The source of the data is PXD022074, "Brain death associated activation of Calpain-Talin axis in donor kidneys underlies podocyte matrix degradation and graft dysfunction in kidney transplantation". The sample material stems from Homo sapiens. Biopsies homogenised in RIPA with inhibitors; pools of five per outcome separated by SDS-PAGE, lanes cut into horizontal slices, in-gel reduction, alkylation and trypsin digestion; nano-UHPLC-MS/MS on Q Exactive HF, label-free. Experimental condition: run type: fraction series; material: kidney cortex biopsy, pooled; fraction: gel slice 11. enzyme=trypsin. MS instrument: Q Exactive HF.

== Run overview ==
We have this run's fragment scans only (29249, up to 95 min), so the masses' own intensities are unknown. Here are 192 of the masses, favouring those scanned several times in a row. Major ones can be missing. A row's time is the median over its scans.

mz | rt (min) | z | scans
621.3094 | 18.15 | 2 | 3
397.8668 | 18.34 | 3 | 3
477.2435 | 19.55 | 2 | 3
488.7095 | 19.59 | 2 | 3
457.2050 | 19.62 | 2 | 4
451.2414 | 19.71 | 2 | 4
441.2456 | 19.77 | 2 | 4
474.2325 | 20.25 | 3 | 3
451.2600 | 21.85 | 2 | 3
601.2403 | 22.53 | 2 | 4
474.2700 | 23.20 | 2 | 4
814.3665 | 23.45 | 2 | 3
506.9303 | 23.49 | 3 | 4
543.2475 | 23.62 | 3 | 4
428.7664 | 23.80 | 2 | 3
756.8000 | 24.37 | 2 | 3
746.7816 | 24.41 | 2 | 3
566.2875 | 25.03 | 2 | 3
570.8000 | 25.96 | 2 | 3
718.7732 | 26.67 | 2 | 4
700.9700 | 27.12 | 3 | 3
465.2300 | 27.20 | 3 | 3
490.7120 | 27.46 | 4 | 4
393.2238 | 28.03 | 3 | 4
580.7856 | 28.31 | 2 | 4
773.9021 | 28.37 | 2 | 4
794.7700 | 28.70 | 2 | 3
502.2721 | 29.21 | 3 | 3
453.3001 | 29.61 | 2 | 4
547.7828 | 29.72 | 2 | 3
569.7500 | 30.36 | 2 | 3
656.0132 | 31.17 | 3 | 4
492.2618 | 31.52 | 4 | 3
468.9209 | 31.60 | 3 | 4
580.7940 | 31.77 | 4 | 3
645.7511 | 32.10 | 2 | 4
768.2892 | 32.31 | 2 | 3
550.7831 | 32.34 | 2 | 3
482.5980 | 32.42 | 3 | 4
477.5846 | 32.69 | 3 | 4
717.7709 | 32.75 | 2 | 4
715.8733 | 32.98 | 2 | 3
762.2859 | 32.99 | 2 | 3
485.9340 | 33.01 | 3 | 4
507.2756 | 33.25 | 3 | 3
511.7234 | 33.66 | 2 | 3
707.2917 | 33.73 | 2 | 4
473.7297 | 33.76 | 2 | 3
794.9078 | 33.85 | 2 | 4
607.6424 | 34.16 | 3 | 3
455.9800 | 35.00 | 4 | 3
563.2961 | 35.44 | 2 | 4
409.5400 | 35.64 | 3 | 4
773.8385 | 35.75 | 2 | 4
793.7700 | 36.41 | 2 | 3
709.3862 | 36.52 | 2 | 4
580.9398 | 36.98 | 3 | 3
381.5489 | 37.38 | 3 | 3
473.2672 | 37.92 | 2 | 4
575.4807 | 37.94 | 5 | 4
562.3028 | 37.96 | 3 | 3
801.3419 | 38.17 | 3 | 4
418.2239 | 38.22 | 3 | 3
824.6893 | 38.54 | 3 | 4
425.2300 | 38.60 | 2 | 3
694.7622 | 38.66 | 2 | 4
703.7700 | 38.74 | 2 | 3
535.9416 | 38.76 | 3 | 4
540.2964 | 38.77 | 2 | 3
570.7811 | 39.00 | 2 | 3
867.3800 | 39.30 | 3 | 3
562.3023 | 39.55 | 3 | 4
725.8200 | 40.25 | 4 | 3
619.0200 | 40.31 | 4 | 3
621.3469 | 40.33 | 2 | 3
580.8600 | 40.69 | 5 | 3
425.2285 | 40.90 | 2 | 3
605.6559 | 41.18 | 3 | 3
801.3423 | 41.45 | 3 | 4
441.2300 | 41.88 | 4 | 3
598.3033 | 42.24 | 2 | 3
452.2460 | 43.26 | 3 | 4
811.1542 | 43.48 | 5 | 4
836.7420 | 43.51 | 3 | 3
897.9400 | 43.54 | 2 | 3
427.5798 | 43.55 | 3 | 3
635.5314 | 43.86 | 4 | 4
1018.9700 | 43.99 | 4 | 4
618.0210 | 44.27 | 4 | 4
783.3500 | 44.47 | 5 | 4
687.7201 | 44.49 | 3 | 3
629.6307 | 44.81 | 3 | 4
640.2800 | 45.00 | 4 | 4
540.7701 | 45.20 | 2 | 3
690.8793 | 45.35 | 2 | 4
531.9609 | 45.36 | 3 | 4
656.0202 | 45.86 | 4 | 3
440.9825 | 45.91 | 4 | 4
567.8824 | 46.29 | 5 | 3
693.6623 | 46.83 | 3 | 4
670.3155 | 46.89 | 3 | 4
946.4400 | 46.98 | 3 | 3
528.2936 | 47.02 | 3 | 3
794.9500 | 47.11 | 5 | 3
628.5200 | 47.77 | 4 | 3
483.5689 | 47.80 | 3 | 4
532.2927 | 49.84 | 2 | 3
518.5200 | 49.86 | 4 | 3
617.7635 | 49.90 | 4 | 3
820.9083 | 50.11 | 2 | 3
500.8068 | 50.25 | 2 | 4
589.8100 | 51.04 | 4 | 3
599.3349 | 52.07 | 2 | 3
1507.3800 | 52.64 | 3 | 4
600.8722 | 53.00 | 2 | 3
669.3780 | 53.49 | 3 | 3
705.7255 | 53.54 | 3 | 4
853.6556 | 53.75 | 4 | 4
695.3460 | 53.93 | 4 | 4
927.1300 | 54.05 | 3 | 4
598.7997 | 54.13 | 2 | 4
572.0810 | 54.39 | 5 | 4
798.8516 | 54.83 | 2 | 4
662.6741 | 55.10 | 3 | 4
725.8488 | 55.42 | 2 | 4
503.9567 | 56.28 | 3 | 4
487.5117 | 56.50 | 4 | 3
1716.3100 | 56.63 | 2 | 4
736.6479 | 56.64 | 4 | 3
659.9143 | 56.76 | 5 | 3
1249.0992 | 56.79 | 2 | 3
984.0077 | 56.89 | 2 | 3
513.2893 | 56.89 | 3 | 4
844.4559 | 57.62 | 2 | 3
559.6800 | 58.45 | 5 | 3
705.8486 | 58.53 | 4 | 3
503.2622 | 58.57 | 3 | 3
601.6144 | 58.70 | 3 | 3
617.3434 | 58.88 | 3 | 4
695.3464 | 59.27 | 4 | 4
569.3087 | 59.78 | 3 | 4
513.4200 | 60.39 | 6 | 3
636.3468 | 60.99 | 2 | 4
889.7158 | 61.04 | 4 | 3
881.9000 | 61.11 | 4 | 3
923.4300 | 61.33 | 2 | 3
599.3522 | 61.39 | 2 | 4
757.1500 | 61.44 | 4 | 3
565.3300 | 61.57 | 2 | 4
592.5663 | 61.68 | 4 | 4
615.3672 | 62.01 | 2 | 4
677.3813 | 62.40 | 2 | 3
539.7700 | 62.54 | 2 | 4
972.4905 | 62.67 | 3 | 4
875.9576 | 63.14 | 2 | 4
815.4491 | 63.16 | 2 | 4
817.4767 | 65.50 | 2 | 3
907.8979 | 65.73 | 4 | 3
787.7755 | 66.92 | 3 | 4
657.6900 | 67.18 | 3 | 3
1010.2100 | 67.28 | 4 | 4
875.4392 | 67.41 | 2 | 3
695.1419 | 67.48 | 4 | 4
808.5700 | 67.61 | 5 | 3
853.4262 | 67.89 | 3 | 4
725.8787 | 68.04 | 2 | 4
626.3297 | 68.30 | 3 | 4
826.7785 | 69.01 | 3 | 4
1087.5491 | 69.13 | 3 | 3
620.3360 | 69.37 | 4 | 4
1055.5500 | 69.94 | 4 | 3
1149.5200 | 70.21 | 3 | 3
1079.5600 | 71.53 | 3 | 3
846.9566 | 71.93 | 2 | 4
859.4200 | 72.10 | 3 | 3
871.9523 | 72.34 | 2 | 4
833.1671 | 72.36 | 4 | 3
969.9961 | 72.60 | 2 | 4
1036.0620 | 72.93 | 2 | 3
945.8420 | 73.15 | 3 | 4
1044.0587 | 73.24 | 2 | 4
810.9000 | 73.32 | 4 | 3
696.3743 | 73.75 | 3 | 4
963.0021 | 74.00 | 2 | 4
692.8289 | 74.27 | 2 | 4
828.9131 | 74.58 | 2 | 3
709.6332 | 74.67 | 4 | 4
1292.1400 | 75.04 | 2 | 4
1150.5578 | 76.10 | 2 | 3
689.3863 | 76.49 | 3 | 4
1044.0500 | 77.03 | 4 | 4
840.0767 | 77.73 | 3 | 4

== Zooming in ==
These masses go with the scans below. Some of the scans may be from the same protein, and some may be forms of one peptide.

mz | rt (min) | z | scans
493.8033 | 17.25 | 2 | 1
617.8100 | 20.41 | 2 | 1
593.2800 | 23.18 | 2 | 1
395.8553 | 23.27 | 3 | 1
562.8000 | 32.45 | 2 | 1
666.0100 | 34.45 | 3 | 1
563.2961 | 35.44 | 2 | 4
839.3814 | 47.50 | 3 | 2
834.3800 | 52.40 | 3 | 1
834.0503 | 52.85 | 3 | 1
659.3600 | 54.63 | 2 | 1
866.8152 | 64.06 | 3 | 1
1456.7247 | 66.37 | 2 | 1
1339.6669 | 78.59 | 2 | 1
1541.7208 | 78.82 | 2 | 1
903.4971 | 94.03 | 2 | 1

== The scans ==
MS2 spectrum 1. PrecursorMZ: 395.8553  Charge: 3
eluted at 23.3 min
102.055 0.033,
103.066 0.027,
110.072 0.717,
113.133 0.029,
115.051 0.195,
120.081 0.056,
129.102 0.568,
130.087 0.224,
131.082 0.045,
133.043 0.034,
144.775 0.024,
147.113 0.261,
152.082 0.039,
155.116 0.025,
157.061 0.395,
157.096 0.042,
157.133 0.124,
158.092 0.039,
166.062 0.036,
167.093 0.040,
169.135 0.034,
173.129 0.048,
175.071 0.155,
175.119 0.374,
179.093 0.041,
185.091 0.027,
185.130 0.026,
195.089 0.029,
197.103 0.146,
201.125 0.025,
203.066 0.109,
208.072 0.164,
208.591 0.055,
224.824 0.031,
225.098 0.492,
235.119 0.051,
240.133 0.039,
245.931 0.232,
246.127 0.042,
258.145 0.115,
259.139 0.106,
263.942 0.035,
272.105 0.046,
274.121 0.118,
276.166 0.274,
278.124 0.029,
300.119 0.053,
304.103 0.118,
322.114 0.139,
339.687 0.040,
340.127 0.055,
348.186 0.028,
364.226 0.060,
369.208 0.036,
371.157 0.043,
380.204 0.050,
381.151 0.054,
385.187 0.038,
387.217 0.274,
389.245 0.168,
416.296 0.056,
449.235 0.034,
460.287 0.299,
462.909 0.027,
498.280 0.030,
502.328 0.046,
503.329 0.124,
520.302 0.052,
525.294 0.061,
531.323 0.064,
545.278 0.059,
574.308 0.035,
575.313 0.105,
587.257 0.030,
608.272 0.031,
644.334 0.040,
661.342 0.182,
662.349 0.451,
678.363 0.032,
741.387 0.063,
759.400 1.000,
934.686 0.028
Possible identities: {"SDSHPSDALTR": "99%"}
From: Very long-chain specific acyl-CoA dehydrogenase, mitochondrial (ACADVL, P49748)
Assignments: 175.119 [y1]; 276.166 [y2]; 389.245 [y3]; 460.287 [y4]; 575.313 [y5]; 662.349 [y6]; 759.400 [y7]; 380.204 [y7(2+)]; 203.066 [b2]; 158.092 [y1-NH3]; 259.139 [y2-NH3]; 644.334 [y6-H2O]; 741.387 [y7-H2O]; 175.071 [a2]; 157.096 [int PS-CO]; 157.133 [int AL-CO]; 185.091 [int PS]; 185.130 [int AL]; 197.103 [int SH-CO]; 225.098 [int SH]; 235.119 [int HP]; 300.119 [int PSD]; 322.114 [int DSH-H2O]; 340.127 [int DSH]; 371.157 [int PSDA]; 110.072 [imm. H]

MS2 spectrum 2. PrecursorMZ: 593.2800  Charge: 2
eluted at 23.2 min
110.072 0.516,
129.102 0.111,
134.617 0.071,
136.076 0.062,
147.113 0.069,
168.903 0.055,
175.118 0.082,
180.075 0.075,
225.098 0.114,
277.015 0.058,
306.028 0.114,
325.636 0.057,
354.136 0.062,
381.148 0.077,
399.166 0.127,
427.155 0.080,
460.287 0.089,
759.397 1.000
Same neutral mass as scan 1, in a different charge state and at about the same time. Recurring here: scan 1's y1, y4 and y7.
Possible identities: {"SDSHPSDALTR": "90%"}
From: Very long-chain specific acyl-CoA dehydrogenase, mitochondrial (ACADVL, P49748)
Assignments: 175.118 [y1]; 460.287 [y4]; 759.397 [y7]; 427.155 [b4]; 399.166 [a4]; 225.098 [int SH]; 110.072 [imm. H]

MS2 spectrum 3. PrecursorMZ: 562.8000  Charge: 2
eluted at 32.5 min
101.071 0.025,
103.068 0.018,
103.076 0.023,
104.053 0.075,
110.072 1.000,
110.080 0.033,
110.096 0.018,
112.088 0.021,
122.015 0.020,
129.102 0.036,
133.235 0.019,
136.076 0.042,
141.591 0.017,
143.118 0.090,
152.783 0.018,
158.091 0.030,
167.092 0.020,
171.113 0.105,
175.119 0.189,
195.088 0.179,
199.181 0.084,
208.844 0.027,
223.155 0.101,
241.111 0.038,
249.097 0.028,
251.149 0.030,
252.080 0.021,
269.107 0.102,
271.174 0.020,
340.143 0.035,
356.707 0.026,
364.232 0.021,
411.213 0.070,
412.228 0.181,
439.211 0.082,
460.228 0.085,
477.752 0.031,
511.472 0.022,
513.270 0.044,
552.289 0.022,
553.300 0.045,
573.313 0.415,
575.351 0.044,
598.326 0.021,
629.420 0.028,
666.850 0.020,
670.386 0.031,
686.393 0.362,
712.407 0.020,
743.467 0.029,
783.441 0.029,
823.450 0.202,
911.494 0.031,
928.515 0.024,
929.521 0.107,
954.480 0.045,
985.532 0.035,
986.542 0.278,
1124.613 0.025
Possible identities: {"VAMHILNNGR": "90%"}
From: Very long-chain specific acyl-CoA dehydrogenase, mitochondrial (ACADVL, P49748)
Assignments: 175.119 [y1]; 460.228 [y4]; 573.313 [y5]; 686.393 [y6]; 823.450 [y7]; 412.228 [y7(2+)]; 954.480 [y8]; 477.752 [y8(2+)]; 513.270 [y9(2+)]; 171.113 [b2]; 439.211 [b4]; 552.289 [b5]; 158.091 [y1-NH3]; 143.118 [a2]; 223.155 [int HI-CO]; 241.111 [int MH-CO]; 251.149 [int HI]; 269.107 [int MH]; 340.143 [int AMH]; 364.232 [int HIL]; 104.053 [imm. M]; 110.072 [imm. H]; 112.088 [imm. R-NH3]

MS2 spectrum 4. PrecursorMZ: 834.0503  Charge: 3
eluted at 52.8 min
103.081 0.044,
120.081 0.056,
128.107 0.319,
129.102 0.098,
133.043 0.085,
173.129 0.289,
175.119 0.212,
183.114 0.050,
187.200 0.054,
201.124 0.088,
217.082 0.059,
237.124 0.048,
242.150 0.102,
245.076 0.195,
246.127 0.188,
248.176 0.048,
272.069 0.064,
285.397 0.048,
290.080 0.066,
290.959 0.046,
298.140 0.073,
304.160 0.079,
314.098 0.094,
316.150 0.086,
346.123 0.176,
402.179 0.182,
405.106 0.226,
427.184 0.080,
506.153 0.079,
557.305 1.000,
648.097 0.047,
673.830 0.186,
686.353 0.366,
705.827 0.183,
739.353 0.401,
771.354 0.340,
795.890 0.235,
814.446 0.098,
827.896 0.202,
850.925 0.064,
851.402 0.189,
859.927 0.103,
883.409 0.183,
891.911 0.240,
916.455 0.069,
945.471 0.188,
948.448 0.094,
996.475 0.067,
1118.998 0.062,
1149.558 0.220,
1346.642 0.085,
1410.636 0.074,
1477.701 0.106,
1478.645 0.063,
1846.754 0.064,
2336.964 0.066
Possible identities: {"VTDEC(cam)IQIMGGM(ox)GFMKEPGVER": "98%"}
From: Very long-chain specific acyl-CoA dehydrogenase, mitochondrial (ACADVL, P49748)
Assignments: 175.119 [y1]; 304.160 [y2]; 557.305 [y5]; 686.353 [y6]; 814.446 [y7]; 945.471 [y8]; 1149.558 [y10]; 1410.636 [y13]; 705.827 [y13(2+)]; 771.354 [y14(2+)]; 827.896 [y15(2+)]; 891.911 [y16(2+)]; 948.448 [y17(2+)]; 201.124 [b2]; 316.150 [b3]; 1346.642 [y13-CH4SO]; 673.830 [y13-CH4SO(2+)]; 739.353 [y14-CH4SO(2+)]; 795.890 [y15-CH4SO(2+)]; 883.409 [y16-NH3(2+)]; 183.114 [b2-H2O]; 298.140 [b3-H2O]; 427.184 [b4-H2O]; 173.129 [a2]; 217.082 [int TD]; 242.150 [int IQ]; 245.076 [int DE]; 272.069 [int EC(cam)-H2O]; 290.080 [int EC(cam)]; 346.123 [int TDE]; 402.179 [int C(cam)IQ]; 405.106 [int DEC(cam)]; 506.153 [int TDEC(cam)]; 120.081 [imm. F]; 133.043 [imm. C(cam)]

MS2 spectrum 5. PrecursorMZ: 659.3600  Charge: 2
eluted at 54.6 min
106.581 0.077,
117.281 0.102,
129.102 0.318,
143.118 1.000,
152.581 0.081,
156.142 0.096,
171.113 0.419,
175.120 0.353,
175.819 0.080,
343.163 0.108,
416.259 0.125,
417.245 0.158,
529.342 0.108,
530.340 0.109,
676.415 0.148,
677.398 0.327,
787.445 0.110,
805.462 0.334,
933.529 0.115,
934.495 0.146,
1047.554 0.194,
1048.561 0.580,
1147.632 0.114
Possible identities: {"GIVNEQFLLQ(deam)R": "55%", "GIVNEQ(deam)FLLQR": "40%"}
Localization is not certain.
From: Very long-chain specific acyl-CoA dehydrogenase, mitochondrial (ACADVL, P49748)
Assignments, assuming the first: 175.120 [y1]; 417.245 [y3]; 530.340 [y4]; 677.398 [y5]; 805.462 [y6]; 934.495 [y7]; 1048.561 [y8]; 1147.632 [y9]; 171.113 [b2]; 143.118 [a2]; 343.163 [int VNE]

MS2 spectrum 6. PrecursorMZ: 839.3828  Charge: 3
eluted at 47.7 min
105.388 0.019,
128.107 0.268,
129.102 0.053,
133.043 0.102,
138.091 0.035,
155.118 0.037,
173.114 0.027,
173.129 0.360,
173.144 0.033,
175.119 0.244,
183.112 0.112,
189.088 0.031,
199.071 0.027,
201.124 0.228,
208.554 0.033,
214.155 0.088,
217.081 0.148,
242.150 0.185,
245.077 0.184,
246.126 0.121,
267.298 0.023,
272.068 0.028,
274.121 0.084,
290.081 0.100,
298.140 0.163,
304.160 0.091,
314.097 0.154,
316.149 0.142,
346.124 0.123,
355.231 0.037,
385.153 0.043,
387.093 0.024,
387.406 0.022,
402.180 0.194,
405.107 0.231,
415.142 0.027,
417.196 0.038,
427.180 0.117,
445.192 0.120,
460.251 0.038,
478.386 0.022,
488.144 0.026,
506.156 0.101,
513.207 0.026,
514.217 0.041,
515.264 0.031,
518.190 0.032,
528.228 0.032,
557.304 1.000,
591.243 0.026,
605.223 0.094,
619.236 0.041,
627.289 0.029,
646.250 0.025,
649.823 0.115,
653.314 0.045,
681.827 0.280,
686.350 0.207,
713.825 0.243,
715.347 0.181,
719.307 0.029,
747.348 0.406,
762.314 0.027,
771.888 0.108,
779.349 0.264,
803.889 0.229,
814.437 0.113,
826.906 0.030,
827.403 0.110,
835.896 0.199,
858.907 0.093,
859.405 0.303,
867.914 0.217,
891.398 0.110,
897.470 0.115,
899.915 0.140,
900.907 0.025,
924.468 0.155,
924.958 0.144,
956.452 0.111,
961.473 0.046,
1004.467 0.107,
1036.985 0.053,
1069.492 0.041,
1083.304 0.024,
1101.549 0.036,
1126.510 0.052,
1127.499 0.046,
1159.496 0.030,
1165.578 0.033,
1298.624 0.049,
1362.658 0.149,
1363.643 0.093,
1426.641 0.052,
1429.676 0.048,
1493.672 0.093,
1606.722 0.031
Against scan 4, the neutral mass is about 16.00 Da heavier. The peaks in common include scan 4's b2, b3, y1, y2, y5, y6 and y7. Moved by the same mass, divided by the ion's charge: scan 4's y8 to 961.473, y10 to 1165.578, y13 to 1426.641, y13(2+) to 713.825, y14(2+) to 779.349.
Possible identities: {"VTDEC(cam)IQIMGGM(ox)GFM(ox)KEPGVER": "99%"}
From: Very long-chain specific acyl-CoA dehydrogenase, mitochondrial (ACADVL, P49748)
Assignments: 175.119 [y1]; 304.160 [y2]; 460.251 [y4]; 557.304 [y5]; 686.350 [y6]; 814.437 [y7]; 961.473 [y8]; 1165.578 [y10]; 1426.641 [y13]; 713.825 [y13(2+)]; 779.349 [y14(2+)]; 835.896 [y15(2+)]; 899.915 [y16(2+)]; 956.452 [y17(2+)]; 201.124 [b2]; 316.149 [b3]; 445.192 [b4]; 605.223 [b5]; 681.827 [y13-CH4SO(2+)]; 747.348 [y14-CH4SO(2+)]; 803.889 [y15-CH4SO(2+)]; 867.914 [y16-CH4SO(2+)]; 891.398 [y16-NH3(2+)]; 183.112 [b2-H2O]; 298.140 [b3-H2O]; 427.180 [b4-H2O]; 173.129 [a2]; 417.196 [a4]; 346.124 [int TDE]; 355.231 [int IQI]; 387.093 [int DEC(cam)-H2O]; 402.180 [int C(cam)IQ]; 405.107 [int DEC(cam)]; 506.156 [int TDEC(cam)]; 515.264 [int C(cam)IQI]; 518.190 [int DEC(cam)I]; 133.043 [imm. C(cam)]

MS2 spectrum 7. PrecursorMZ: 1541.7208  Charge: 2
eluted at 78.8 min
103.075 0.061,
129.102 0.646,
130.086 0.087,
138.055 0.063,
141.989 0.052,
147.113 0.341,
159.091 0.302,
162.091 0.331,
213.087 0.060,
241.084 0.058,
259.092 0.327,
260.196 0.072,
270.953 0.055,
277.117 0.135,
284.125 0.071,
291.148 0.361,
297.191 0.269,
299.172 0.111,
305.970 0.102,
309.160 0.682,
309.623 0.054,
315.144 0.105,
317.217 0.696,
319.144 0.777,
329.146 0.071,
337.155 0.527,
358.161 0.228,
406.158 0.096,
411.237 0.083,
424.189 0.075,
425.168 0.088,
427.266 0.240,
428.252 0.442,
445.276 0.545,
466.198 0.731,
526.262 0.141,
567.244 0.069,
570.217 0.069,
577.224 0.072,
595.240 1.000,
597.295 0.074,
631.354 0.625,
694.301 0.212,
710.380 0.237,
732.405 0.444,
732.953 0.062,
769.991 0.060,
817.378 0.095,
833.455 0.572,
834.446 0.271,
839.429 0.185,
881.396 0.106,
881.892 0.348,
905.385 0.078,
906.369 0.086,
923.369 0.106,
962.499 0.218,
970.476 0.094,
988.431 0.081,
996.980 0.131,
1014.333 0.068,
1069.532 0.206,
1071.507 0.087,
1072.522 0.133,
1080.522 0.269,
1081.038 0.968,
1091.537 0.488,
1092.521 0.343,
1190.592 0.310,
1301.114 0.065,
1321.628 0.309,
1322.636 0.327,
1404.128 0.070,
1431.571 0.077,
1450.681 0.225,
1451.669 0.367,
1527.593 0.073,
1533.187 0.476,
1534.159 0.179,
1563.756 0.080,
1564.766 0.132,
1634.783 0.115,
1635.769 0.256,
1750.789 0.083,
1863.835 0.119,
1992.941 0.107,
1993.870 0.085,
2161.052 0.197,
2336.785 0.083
Possible identities: {"(ac)-FFEEVNDPAKNDALEMVEETTWQGLK": "90%"}
From: Very long-chain specific acyl-CoA dehydrogenase, mitochondrial (ACADVL, P49748)
Assignments: 147.113 [y1]; 260.196 [y2]; 317.217 [y3]; 445.276 [y4]; 631.354 [y5]; 732.405 [y6]; 833.455 [y7]; 962.499 [y8]; 1091.537 [y9]; 1190.592 [y10]; 1321.628 [y11]; 1450.681 [y12]; 1563.756 [y13]; 1634.783 [y14]; 1080.522 [y19(2+)]; 337.155 [b2]; 466.198 [b3]; 595.240 [b4]; 694.301 [b5]; 923.369 [b7]; 881.396 [b15(2+)]; 129.102 [y1-H2O]; 130.086 [y1-NH3]; 427.266 [y4-H2O]; 428.252 [y4-NH3]; 319.144 [b2-H2O]; 577.224 [b4-H2O]; 905.385 [b7-H2O]; 906.369 [b7-NH3]; 162.091 [a1]; 309.160 [a2]; 567.244 [a4]; 1533.187 [precursor-NH3(2+)]; 213.087 [int DP]; 259.092 [int EE]; 277.117 [int FE]; 284.125 [int DPA]; 297.191 [int PAK]; 299.172 [int QGL]; 315.144 [int WQ]; 329.146 [int VND]; 358.161 [int EEV]; 406.158 [int FEE]; 411.237 [int PAKN]; 526.262 [int PAKND]; 597.295 [int PAKNDA]; 159.091 [imm. W]; 1322.636 [y11 isotope]; 1564.766 [y13 isotope]

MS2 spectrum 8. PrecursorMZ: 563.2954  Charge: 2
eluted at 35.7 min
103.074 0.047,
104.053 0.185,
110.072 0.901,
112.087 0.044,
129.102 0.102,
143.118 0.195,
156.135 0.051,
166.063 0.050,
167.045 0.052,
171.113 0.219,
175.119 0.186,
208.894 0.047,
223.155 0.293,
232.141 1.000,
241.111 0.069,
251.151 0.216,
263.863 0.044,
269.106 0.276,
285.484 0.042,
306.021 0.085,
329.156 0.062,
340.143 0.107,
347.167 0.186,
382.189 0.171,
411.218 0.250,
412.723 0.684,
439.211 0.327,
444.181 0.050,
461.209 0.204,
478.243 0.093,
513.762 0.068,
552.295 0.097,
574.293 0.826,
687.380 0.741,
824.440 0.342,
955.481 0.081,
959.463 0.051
Against scan 3, the neutral mass is about 0.99 Da heavier. The peaks in common include scan 3's b2, b4, b5 and y1. Shifted by that mass, divided by the ion's charge: that scan's y4 to 461.209, y5 to 574.293, y6 to 687.380, y7 to 824.440, y7(2+) to 412.723.
Possible identities: {"VAMHILNN(deam)GR": "99%"}
From: Very long-chain specific acyl-CoA dehydrogenase, mitochondrial (ACADVL, P49748)
Assignments: 175.119 [y1]; 232.141 [y2]; 347.167 [y3]; 461.209 [y4]; 574.293 [y5]; 687.380 [y6]; 824.440 [y7]; 412.723 [y7(2+)]; 955.481 [y8]; 478.243 [y8(2+)]; 513.762 [y9(2+)]; 171.113 [b2]; 439.211 [b4]; 552.295 [b5]; 329.156 [y3-H2O]; 444.181 [y4-NH3]; 143.118 [a2]; 411.218 [a4]; 223.155 [int HI-CO]; 241.111 [int MH-CO]; 251.151 [int HI]; 269.106 [int MH]; 340.143 [int AMH]; 382.189 [int MHI]; 104.053 [imm. M]; 110.072 [imm. H]; 112.087 [imm. R-NH3]

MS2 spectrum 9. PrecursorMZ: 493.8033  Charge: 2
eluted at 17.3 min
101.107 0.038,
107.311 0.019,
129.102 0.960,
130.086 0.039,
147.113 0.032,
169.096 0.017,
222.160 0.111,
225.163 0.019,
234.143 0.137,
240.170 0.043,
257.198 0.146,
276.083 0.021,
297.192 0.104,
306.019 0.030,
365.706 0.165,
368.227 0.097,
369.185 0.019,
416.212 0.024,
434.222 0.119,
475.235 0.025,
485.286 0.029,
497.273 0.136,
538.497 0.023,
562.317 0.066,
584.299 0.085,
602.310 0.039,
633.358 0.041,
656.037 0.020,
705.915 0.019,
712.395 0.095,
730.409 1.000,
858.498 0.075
Possible identities: {"KKPAKAESK": "99%"}
From: Very long-chain specific acyl-CoA dehydrogenase, mitochondrial (ACADVL, P49748)
Assignments: 147.113 [y1]; 234.143 [y2]; 434.222 [y4]; 562.317 [y5]; 633.358 [y6]; 730.409 [y7]; 365.706 [y7(2+)]; 858.498 [y8]; 257.198 [b2]; 129.102 [y1-H2O]; 130.086 [y1-NH3]; 416.212 [y4-H2O]; 712.395 [y7-H2O]; 240.170 [b2-NH3]; 368.227 [b7-H2O(2+)]; 101.107 [a1]; 485.286 [precursor-NH3(2+)]; 169.096 [int PA]; 297.192 [int KPA]; 497.273 [int PAKAE]; 584.299 [int PAKAES]

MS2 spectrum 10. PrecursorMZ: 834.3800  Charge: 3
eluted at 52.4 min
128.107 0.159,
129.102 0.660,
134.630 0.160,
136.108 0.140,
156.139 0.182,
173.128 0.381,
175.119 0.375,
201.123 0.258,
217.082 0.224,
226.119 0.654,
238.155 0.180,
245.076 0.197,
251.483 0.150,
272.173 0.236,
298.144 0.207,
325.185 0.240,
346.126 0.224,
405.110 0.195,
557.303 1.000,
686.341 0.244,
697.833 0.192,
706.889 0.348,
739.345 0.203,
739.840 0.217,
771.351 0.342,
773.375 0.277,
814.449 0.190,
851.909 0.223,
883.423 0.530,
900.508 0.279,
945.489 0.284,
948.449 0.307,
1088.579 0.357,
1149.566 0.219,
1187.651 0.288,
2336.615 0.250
Possible identities: {"VTDEC(cam)IQIM(ox)GGMGFMKEPGVER as its M+1 isotope": "80%"}
From: Very long-chain specific acyl-CoA dehydrogenase, mitochondrial (ACADVL, P49748), if the peptide is right
Assignments: 175.119 [y1]; 557.303 [y5]; 686.341 [y6]; 814.449 [y7]; 945.489 [y8]; 1149.566 [y10]; 697.833 [y13(2+)]; 771.351 [y14(2+)]; 948.449 [y17(2+)]; 201.123 [b2]; 739.345 [y14-CH4SO(2+)]; 883.423 [y16-NH3(2+)]; 298.144 [b3-H2O]; 173.128 [a2]; 217.082 [int TD]; 245.076 [int DE]; 346.126 [int TDE]; 405.110 [int DEC(cam)]

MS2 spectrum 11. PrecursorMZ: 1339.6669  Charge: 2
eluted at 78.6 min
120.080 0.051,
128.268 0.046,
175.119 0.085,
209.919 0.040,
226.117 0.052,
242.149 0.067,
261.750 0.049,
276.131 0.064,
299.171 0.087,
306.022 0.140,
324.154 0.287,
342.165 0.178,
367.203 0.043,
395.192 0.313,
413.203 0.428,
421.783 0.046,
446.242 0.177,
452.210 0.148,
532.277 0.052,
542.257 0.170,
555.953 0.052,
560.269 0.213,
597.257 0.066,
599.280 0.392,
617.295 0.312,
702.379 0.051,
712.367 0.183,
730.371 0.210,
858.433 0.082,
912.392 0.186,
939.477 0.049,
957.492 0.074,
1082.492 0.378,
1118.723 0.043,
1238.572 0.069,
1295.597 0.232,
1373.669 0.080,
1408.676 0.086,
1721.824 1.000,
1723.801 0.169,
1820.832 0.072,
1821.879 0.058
Possible identities: {"(ac)-ELGAFGLQVPSELGGVGLC(cam)NTQYAR": "85%"}
From: Very long-chain specific acyl-CoA dehydrogenase, mitochondrial (ACADVL, P49748)
Assignments: 175.119 [y1]; 912.392 [y7]; 1082.492 [y9]; 1238.572 [y11]; 1295.597 [y12]; 1408.676 [y13]; 1721.824 [y16]; 342.165 [b3]; 413.203 [b4]; 560.269 [b5]; 617.295 [b6]; 730.371 [b7]; 858.433 [b8]; 957.492 [b9]; 324.154 [b3-H2O]; 395.192 [b4-H2O]; 542.257 [b5-H2O]; 599.280 [b6-H2O]; 712.367 [b7-H2O]; 939.477 [b9-H2O]; 532.277 [a5]; 702.379 [a7]; 242.149 [int LQ]; 276.131 [int GAF]; 299.171 [int GLQ]; 120.080 [imm. F]

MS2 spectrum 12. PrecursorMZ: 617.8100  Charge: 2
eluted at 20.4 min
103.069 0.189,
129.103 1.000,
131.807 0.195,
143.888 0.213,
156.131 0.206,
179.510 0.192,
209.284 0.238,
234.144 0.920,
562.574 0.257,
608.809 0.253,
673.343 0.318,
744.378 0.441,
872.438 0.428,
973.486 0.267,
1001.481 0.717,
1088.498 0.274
Possible identities: {"RPYAGGAAQESK": "90%"}
From: a variant or close relative of Very long-chain specific acyl-CoA dehydrogenase, mitochondrial (ACADVL, P49748)
Assignments: 234.144 [y2]; 673.343 [b7]; 744.378 [b8]; 872.438 [b9]; 1001.481 [b10]; 129.103 [y1-H2O]; 973.486 [a10]; 608.809 [precursor-H2O(2+)]

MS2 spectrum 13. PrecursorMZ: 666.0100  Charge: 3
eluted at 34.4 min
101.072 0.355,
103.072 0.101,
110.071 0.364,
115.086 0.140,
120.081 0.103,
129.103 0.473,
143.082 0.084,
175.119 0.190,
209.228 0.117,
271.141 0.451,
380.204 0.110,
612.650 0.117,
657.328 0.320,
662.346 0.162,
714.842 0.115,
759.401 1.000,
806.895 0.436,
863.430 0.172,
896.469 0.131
Compared with scan 1, this peptide measures about 810.46 Da heavier. Recurring here: scan 1's y1, y6, y7 and y7(2+).
Possible identities: {"AAQLALDKSDSHPSDALTR": "99%"}
From: Very long-chain specific acyl-CoA dehydrogenase, mitochondrial (ACADVL, P49748)
Assignments: 175.119 [y1]; 662.346 [y6]; 759.401 [y7]; 380.204 [y7(2+)]; 657.328 [y12(2+)]; 714.842 [y13(2+)]; 806.895 [y15(2+)]; 143.082 [b2]; 271.141 [b3]; 115.086 [a2]; 101.072 [imm. Q]; 110.071 [imm. H]

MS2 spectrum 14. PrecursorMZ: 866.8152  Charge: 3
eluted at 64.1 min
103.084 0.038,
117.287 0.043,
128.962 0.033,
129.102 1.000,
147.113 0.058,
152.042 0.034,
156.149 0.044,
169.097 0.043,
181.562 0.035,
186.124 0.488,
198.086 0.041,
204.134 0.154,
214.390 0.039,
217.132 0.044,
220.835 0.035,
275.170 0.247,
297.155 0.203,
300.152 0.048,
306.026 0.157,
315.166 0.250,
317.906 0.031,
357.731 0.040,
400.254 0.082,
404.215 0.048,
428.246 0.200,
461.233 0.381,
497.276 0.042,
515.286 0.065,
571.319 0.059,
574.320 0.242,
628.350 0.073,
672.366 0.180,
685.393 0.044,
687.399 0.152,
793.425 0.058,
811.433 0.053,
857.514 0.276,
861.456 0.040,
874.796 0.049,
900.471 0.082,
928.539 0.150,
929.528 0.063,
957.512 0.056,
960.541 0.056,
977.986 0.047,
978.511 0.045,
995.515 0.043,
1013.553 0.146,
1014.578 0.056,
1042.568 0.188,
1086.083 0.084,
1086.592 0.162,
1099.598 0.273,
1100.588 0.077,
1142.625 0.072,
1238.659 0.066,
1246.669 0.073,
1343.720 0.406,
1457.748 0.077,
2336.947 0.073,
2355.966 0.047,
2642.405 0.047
Possible identities: {"GKELSGLGSALKNPFGNAGLLLGEAGK": "99%"}
From: Very long-chain specific acyl-CoA dehydrogenase, mitochondrial (ACADVL, P49748)
Assignments: 147.113 [y1]; 204.134 [y2]; 275.170 [y3]; 404.215 [y4]; 461.233 [y5]; 574.320 [y6]; 687.399 [y7]; 857.514 [y9]; 928.539 [y10]; 1099.598 [y12]; 1246.669 [y13]; 1343.720 [y14]; 672.366 [y14(2+)]; 1457.748 [y15]; 793.425 [y16(2+)]; 957.512 [y20(2+)]; 1042.568 [y22(2+)]; 1086.083 [y23(2+)]; 1142.625 [y24(2+)]; 186.124 [b2]; 315.166 [b3]; 428.246 [b4]; 515.286 [b5]; 685.393 [b7]; 900.471 [b10]; 1013.553 [b11]; 571.319 [b12(2+)]; 628.350 [b13(2+)]; 129.102 [y1-H2O]; 169.097 [b2-NH3]; 297.155 [b3-H2O]; 497.276 [b5-H2O]; 811.433 [b9-H2O]; 1238.659 [b13-NH3]; 400.254 [a4]; 300.152 [int LGE]; 1086.592 [y23(2+) isotope]

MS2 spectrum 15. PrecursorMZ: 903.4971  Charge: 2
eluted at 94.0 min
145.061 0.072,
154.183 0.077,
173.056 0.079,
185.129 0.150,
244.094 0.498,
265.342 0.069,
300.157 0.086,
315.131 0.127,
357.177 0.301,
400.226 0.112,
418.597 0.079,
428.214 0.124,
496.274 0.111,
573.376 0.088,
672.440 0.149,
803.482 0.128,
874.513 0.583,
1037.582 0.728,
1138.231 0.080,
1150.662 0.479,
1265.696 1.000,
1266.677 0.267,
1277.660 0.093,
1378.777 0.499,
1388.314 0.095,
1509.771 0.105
Possible identities: {"LADGAIDLYAMVVVLSR": "99%"}
From: Very long-chain specific acyl-CoA dehydrogenase, mitochondrial (ACADVL, P49748)
Assignments: 573.376 [y5]; 672.440 [y6]; 803.482 [y7]; 874.513 [y8]; 1037.582 [y9]; 1150.662 [y10]; 1265.696 [y11]; 1378.777 [y12]; 185.129 [b2]; 300.157 [b3]; 357.177 [b4]; 428.214 [b5]; 145.061 [int DG-CO]; 173.056 [int DG]; 244.094 [int ADG]; 315.131 [int ADGA]

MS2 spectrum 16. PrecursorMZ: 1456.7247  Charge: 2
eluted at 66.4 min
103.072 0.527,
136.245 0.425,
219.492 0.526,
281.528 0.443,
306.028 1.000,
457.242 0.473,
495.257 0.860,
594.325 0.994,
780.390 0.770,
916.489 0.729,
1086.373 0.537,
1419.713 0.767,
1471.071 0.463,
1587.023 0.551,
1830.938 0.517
Possible identities: {"ASNTAEVFFDGVRVPSENVLGEVGSGFK": "60%"}
From: Very long-chain specific acyl-CoA dehydrogenase, mitochondrial (ACADVL, P49748), if the peptide is right
Assignments: 495.257 [y5]; 594.325 [y6]; 780.390 [y8]; 1419.713 [y14]

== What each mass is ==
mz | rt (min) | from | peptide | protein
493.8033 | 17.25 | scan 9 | KKPAKAESK | ACADVL
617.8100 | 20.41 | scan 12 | RPYAGGAAQESK | a variant or close relative of ACADVL
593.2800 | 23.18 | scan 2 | SDSHPSDALTR | ACADVL
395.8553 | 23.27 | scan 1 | SDSHPSDALTR | ACADVL
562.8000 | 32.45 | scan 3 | VAMHILNNGR | ACADVL
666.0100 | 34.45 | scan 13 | AAQLALDKSDSHPSDALTR | ACADVL
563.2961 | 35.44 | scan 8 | VAMHILNN(deam)GR | ACADVL
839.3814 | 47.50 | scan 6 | VTDEC(cam)IQIMGGM(ox)GFM(ox)KEPGVER | ACADVL
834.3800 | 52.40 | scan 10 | VTDEC(cam)IQIM(ox)GGMGFMKEPGVER as its M+1 isotope (uncertain) | ACADVL, if the peptide is right
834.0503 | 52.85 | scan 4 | VTDEC(cam)IQIMGGM(ox)GFMKEPGVER | ACADVL
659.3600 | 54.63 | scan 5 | GIVNEQFLLQ(deam)R (site uncertain) | ACADVL
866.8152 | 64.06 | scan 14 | GKELSGLGSALKNPFGNAGLLLGEAGK | ACADVL
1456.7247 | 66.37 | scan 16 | ASNTAEVFFDGVRVPSENVLGEVGSGFK (uncertain) | ACADVL, if the peptide is right
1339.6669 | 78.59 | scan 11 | (ac)-ELGAFGLQVPSELGGVGLC(cam)NTQYAR | ACADVL
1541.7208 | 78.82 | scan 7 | (ac)-FFEEVNDPAKNDALEMVEETTWQGLK | ACADVL
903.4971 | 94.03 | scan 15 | LADGAIDLYAMVVVLSR | ACADVL

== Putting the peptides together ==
- Scans 1, 2, 3, 4, 5, 6, 7, 8, 9, 11, 12, 13, 14 and 15: 11 peptides of Very long-chain specific acyl-CoA dehydrogenase, mitochondrial (ACADVL, P49748) or of its close relatives. Scans 10 and 16 may belong here too.